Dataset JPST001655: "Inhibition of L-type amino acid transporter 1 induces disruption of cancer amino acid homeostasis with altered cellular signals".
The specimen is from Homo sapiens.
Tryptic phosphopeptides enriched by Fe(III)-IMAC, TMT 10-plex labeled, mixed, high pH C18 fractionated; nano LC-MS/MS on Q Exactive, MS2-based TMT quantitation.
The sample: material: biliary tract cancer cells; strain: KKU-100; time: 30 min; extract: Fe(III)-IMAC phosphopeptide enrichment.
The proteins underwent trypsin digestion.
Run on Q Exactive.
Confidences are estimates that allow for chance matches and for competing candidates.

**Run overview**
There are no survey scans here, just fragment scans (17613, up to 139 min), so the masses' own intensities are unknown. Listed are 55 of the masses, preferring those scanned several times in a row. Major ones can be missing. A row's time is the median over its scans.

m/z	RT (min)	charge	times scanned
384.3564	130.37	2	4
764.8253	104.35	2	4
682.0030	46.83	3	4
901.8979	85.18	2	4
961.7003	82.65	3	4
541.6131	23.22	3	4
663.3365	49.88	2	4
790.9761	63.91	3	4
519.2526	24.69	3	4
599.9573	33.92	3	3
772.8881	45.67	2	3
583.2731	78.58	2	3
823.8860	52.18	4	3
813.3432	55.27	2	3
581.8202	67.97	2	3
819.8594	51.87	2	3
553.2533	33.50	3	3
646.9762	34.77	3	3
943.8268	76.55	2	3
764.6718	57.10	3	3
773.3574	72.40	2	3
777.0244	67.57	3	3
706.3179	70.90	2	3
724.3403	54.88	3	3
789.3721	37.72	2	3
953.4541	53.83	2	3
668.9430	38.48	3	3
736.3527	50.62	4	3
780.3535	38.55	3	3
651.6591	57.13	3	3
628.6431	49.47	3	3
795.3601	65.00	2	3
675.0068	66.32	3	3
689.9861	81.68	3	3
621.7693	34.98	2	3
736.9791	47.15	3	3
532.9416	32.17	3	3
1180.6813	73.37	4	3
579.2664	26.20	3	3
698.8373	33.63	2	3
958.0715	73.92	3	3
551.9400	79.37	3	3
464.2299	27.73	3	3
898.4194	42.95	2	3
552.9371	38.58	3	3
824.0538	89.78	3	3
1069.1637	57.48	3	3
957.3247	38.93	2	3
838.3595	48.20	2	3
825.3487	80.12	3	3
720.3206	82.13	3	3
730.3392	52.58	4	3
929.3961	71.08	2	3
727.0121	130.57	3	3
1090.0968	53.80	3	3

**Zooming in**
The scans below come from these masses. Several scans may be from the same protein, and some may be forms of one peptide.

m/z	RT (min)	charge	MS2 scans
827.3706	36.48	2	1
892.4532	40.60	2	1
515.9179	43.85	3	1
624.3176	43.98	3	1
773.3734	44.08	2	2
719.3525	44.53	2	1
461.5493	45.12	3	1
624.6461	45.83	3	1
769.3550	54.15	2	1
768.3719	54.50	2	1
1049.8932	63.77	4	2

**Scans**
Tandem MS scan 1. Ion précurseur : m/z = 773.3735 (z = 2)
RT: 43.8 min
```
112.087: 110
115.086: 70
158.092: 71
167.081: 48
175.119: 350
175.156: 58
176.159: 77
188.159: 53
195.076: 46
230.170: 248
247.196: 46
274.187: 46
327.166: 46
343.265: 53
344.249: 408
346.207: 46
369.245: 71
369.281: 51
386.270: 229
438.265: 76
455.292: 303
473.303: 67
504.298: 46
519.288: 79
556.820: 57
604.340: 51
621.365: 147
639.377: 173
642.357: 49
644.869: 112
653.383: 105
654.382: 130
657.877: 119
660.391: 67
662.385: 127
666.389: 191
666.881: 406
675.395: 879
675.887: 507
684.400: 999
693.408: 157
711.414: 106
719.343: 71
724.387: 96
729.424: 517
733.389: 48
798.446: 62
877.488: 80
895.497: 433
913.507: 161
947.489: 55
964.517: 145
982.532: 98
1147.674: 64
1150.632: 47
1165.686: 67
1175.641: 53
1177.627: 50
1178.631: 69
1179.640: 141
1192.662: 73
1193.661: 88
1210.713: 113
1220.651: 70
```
Ions assigned:
112.087: imm(R-NH3)
158.092: y_1-NH3
175.119: y_1
230.170: cleaved tag
274.187: y_2
386.270: b_1
455.292: b_2-H3PO4
519.288: y_5
711.414: y_7-H2O
719.343: b_4-H3PO4
724.387: p-H3PO4^2
729.424: y_7
798.446: y_8-H3PO4
895.497: y_9-H3PO4
Ranked matches:
1) (tmt)-RS(ph)PS(ph)PLGTSVR	more likely than not
2) (tmt)-RS(ph)PSPLGTS(ph)VR	less likely
3) (tmt)-RS(ph)PSPLGT(ph)SVR	less likely
Localization is not certain.

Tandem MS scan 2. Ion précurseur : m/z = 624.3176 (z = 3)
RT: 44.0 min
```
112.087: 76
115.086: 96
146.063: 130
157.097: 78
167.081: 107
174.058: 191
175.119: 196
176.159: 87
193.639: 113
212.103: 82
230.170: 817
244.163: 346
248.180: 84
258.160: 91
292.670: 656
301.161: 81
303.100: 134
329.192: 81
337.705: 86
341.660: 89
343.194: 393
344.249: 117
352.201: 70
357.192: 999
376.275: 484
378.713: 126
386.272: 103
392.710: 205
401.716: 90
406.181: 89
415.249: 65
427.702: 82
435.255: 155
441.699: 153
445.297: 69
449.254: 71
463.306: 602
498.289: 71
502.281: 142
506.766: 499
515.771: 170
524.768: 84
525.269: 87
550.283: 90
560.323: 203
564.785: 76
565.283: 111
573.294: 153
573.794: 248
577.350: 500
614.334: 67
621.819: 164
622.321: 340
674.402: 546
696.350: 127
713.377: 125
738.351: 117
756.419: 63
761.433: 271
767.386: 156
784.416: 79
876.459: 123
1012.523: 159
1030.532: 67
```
Ions assigned:
112.087: imm(R-NH3)
193.639: b_1^2
212.103: internal-PN
230.170: cleaved tag
258.160: b_2^2
292.670: b_3-H3PO4^2
329.192: y_4-NH3^2
337.705: y_4^2
341.660: b_3^2
357.192: b_4-H3PO4^2
376.275: y_1
386.272: b_1
392.710: b_5-H3PO4^2
406.181: b_4^2
441.699: b_5^2
445.297: y_2-H2O
449.254: b_6-H3PO4^2
463.306: y_2
498.289: b_2-NH3
506.766: b_7-H3PO4^2
550.283: b_8-H3PO4^2
560.323: y_3-NH3
577.350: y_3
674.402: y_4
713.377: b_4-H3PO4
761.433: y_5
784.416: b_5-H3PO4
876.459: y_6
1012.523: b_7-H3PO4
Ranked matches:
1) (tmt)-RES(ph)EALDSPNSK(tmt)	almost certain

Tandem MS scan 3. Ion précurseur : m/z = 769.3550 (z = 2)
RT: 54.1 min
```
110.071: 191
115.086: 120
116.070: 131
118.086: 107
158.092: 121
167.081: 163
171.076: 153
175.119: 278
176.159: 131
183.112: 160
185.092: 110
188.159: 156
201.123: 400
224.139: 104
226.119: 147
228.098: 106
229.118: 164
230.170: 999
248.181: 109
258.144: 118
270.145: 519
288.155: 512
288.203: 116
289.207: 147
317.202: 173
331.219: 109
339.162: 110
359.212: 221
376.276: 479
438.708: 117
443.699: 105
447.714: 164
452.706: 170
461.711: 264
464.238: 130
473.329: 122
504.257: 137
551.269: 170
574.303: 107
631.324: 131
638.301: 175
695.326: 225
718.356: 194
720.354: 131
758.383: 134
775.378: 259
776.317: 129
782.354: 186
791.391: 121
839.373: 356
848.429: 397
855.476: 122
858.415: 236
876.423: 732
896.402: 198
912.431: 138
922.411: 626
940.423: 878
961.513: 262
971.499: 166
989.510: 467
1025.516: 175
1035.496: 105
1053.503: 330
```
Ions assigned:
118.086: y_1
201.123: y_2-H3PO4
230.170: cleaved tag
288.155: y_3-H3PO4
289.207: a_1
317.202: b_1
464.238: b_2
551.269: b_3
574.303: b_4-CH4SO
631.324: b_5-CH4SO
638.301: b_4
695.326: b_5
718.356: b_6-CH4SO
775.378: b_7-CH4SO
782.354: b_6
839.373: b_7
876.423: b_8-CH4SO
912.431: a_8
922.411: b_8-H2O
940.423: b_8
989.510: b_9-CH4SO
1025.516: a_9
1035.496: b_9-H2O
1053.503: b_9
Ranked matches:
1) (tmt)-SM(ox)SSGSGTLVST(ph)V	more likely than not
2) (tmt)-SM(ox)SSGSGTLVS(ph)TV	less likely
Localization is not certain.

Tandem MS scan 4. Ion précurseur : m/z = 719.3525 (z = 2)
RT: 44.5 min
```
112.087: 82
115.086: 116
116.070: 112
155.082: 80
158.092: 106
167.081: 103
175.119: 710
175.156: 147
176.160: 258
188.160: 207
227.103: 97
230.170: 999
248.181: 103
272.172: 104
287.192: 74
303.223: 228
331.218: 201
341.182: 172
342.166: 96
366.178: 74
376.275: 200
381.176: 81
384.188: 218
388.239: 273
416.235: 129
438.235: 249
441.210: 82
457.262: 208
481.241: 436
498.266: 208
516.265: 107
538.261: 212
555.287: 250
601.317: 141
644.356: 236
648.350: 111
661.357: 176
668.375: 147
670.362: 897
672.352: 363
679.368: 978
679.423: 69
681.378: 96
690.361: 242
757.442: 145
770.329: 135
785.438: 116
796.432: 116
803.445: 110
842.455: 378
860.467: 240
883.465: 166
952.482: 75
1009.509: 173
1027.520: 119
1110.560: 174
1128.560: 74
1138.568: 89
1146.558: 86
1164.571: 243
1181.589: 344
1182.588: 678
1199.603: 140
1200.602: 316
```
Ions assigned:
112.087: imm(R-NH3)
155.082: internal-GP
158.092: y_1-NH3
175.119: y_1
227.103: internal-PE
230.170: cleaved tag
303.223: a_1
331.218: b_1
381.176: internal-GPPE
384.188: y_3-NH3
388.239: b_2
457.262: b_3-H3PO4
481.241: y_4-NH3
498.266: y_4
538.261: y_5-NH3
555.287: y_5
601.317: b_5-H3PO4
668.375: y_6
670.362: p-H3PO4^2
672.352: b_6-H3PO4
770.329: b_6
785.438: b_7-H3PO4
796.432: y_8
842.455: b_8-H3PO4
883.465: y_9
952.482: y_10-H3PO4
1009.509: y_11-H3PO4
Ranked matches:
1) (tmt)-TGS(ph)SGALGPPER	almost certain

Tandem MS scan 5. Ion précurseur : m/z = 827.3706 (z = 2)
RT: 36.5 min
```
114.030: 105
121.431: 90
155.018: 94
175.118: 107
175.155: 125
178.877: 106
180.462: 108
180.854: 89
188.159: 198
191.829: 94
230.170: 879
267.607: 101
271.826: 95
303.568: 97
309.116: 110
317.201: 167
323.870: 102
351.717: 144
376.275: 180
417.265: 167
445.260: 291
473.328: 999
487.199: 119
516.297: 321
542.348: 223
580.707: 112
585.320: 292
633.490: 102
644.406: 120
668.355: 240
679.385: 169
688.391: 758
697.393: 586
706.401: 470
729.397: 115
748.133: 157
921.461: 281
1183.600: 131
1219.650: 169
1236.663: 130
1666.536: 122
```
Ions assigned:
230.170: cleaved tag
317.201: b_1
376.275: y_1
417.265: a_3
445.260: b_3
473.328: y_2
516.297: b_4
542.348: y_3-H3PO4
585.320: b_5-H3PO4
Ranked matches:
1) (tmt)-SGAAS(ph)M(ox)PSS(ph)PK(tmt)	about even
2) (tmt)-SGAASM(ox)PS(ph)S(ph)PK(tmt)	less likely
Localization is not certain.

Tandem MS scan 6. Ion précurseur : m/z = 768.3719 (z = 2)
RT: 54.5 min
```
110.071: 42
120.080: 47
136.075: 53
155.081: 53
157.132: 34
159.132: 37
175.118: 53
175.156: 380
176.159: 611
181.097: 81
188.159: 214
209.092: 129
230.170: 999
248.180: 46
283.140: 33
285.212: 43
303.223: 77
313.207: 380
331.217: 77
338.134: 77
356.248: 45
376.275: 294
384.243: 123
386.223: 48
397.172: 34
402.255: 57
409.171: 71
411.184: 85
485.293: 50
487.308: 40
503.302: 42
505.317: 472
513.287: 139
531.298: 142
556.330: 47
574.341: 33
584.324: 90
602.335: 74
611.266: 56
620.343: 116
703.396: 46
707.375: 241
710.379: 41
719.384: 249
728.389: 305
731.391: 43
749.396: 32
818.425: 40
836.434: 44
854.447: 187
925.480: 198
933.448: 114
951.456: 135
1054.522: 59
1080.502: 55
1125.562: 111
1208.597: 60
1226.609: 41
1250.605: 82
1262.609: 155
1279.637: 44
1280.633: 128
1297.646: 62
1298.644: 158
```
Ions assigned:
120.080: imm(F)
230.170: cleaved tag
376.275: y_1
384.243: b_2-H3PO4
411.184: b_1
487.308: y_2-H2O
505.317: y_2
513.287: b_3-H3PO4
584.324: b_4-H3PO4
602.335: y_3-H2O
611.266: b_3
620.343: y_3
707.375: y_4
719.384: p-H3PO4^2
731.391: b_5-H3PO4
818.425: b_6-H3PO4
836.434: y_5-H2O
854.447: y_5
925.480: y_6
933.448: b_7-H3PO4
1054.522: y_7
1125.562: y_8
Ranked matches:
1) (tmt)-T(ph)AEAFSDEK(tmt)	almost certain

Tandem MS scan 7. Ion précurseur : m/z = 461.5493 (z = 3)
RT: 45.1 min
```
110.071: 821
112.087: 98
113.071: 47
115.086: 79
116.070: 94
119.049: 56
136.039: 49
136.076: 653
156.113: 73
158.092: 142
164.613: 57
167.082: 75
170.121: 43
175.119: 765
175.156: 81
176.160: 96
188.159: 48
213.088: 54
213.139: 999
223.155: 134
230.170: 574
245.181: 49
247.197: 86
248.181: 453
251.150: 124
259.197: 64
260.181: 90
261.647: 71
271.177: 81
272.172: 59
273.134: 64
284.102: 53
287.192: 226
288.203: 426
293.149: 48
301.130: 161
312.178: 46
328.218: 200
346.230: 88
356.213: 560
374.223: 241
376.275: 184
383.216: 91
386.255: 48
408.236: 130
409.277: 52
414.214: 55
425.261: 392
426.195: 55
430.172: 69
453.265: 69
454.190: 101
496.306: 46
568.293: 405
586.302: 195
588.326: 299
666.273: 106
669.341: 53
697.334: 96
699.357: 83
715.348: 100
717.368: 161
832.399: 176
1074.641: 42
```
Ions assigned:
110.071: imm(H)
112.087: imm(R-NH3)
136.076: imm(Y)
158.092: y_1-NH3
175.119: y_1
213.088: internal-PD
223.155: internal-HL-CO
230.170: cleaved tag
251.150: internal-HL
259.197: a_1
271.177: y_2-NH3
273.134: internal-YH-CO
287.192: b_1
288.203: y_2
301.130: internal-YH
356.213: b_2-H3PO4
408.236: y_3-NH3
414.214: internal-YHL
425.261: y_3
426.195: a_2
430.172: internal-EYH
453.265: b_3-H3PO4
454.190: b_2
568.293: b_4-H3PO4
588.326: y_4
666.273: b_4
697.334: b_5-H3PO4
699.357: y_5-H2O
717.368: y_5
832.399: y_6
Ranked matches:
1) (tmt)-GS(ph)PDEYHLR	almost certain

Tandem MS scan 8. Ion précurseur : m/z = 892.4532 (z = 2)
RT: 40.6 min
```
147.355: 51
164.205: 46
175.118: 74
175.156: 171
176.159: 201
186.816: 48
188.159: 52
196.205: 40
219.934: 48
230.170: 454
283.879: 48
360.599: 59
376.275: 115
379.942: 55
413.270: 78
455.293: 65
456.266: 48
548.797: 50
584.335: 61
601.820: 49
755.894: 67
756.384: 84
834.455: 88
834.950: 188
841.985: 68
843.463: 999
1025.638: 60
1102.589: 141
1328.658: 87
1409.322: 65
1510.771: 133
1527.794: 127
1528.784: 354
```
Ions assigned: no assignments
Ranked matches: not identified

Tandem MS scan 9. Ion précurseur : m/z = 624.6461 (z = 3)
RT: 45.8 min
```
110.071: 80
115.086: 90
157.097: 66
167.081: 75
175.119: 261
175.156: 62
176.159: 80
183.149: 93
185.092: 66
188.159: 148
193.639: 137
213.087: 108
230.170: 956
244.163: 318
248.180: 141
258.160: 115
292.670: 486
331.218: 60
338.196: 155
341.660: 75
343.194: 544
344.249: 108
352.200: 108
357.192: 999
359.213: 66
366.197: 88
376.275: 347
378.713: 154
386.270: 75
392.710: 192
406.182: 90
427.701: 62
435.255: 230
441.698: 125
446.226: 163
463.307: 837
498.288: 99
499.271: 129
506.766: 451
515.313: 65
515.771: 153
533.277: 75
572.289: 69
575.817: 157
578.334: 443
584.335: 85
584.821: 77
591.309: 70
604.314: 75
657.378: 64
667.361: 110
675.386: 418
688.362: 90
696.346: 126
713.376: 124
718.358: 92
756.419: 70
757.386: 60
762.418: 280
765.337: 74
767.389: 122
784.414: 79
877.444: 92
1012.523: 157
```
Ions assigned:
193.639: b_1^2
230.170: cleaved tag
258.160: b_2^2
292.670: b_3-H3PO4^2
341.660: b_3^2
357.192: b_4-H3PO4^2
376.275: y_1
386.270: b_1
392.710: b_5-H3PO4^2
406.182: b_4^2
441.698: b_5^2
463.307: y_2
498.288: b_2-NH3
506.766: b_7-H3PO4^2
515.313: b_2
584.335: b_3-H3PO4
657.378: y_4-NH3
713.376: b_4-H3PO4
784.414: b_5-H3PO4
1012.523: b_7-H3PO4
Ranked matches:
1) (tmt)-RES(ph)EALDSPNSK(tmt) at M+1	less likely

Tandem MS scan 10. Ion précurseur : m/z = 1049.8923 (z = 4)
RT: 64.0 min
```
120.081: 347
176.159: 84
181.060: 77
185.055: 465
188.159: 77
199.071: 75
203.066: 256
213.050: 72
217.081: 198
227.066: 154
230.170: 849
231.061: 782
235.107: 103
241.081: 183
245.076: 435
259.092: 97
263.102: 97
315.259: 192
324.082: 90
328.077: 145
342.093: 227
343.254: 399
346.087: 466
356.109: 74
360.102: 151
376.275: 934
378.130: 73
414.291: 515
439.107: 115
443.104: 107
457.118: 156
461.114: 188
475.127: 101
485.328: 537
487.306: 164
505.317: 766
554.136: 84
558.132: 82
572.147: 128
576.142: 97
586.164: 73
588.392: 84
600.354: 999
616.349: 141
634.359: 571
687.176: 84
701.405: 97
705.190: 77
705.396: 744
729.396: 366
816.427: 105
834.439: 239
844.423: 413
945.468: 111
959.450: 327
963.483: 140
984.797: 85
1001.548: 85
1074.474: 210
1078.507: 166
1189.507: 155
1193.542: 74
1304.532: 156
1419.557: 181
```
Ions assigned: no assignments
Ranked matches: no reliable match

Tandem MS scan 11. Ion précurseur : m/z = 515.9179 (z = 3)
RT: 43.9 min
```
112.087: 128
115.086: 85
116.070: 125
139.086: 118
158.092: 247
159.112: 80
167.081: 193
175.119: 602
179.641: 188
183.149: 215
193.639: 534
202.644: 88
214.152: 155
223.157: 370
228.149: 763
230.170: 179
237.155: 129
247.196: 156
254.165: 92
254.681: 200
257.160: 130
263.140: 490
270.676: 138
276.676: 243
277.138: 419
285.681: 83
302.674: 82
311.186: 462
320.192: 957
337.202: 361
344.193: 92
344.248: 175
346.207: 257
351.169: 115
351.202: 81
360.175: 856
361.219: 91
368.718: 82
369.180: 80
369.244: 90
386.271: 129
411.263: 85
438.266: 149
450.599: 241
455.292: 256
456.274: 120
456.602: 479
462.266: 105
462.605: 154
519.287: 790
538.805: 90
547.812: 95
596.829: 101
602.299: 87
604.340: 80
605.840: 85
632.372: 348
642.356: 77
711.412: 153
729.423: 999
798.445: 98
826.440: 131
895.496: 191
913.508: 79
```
Ions assigned:
112.087: imm(R-NH3)
158.092: y_1-NH3
175.119: y_1
193.639: b_1^2
228.149: b_2-H3PO4^2
230.170: cleaved tag
257.160: y_2-NH3
276.676: b_3-H3PO4^2
277.138: b_2^2
344.193: y_3-NH3
360.175: b_4-H3PO4^2
361.219: y_3
386.271: b_1
455.292: b_2-H3PO4
462.266: y_4
519.287: y_5
632.372: y_6
711.412: y_7-H2O
729.423: y_7
798.445: y_8-H3PO4
895.496: y_9-H3PO4
Ranked matches:
1) (tmt)-RS(ph)PS(ph)PLGTSVR	almost certain

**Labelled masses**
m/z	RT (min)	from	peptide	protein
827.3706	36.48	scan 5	(tmt)-SGAAS(ph)M(ox)PSS(ph)PK(tmt) (site uncertain)	PHLDB2
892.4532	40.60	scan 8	unassigned	-
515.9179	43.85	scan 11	(tmt)-RS(ph)PS(ph)PLGTSVR	PHLDB2
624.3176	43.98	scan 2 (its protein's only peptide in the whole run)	(tmt)-RES(ph)EALDSPNSK(tmt)	ATXN1L (rests on one peptide)
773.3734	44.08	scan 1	(tmt)-RS(ph)PS(ph)PLGTSVR (site uncertain)	PHLDB2
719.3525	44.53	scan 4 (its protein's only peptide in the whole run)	(tmt)-TGS(ph)SGALGPPER	PPP1R12C (rests on one peptide)
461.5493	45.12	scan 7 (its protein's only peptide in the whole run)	(tmt)-GS(ph)PDEYHLR	RNF168 (rests on one peptide)
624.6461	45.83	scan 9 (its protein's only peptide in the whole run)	(tmt)-RES(ph)EALDSPNSK(tmt) at M+1 (only a guess)	ATXN1L, if the peptide is right (rests on one peptide)
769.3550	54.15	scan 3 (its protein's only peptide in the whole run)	(tmt)-SM(ox)SSGSGTLVST(ph)V (site uncertain)	BAIAP2 (or a close relative) (rests on one peptide)
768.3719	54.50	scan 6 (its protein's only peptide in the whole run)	(tmt)-T(ph)AEAFSDEK(tmt)	TRMT5 (rests on one peptide)
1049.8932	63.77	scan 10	unassigned	-

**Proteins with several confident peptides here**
- Scans 1, 5 and 11: 2 peptides of Pleckstrin homology-like domain family B member 2 (PHLDB2, Q86SQ0). These scans cover residues 70-80 and 196-206 of its 1253 residues.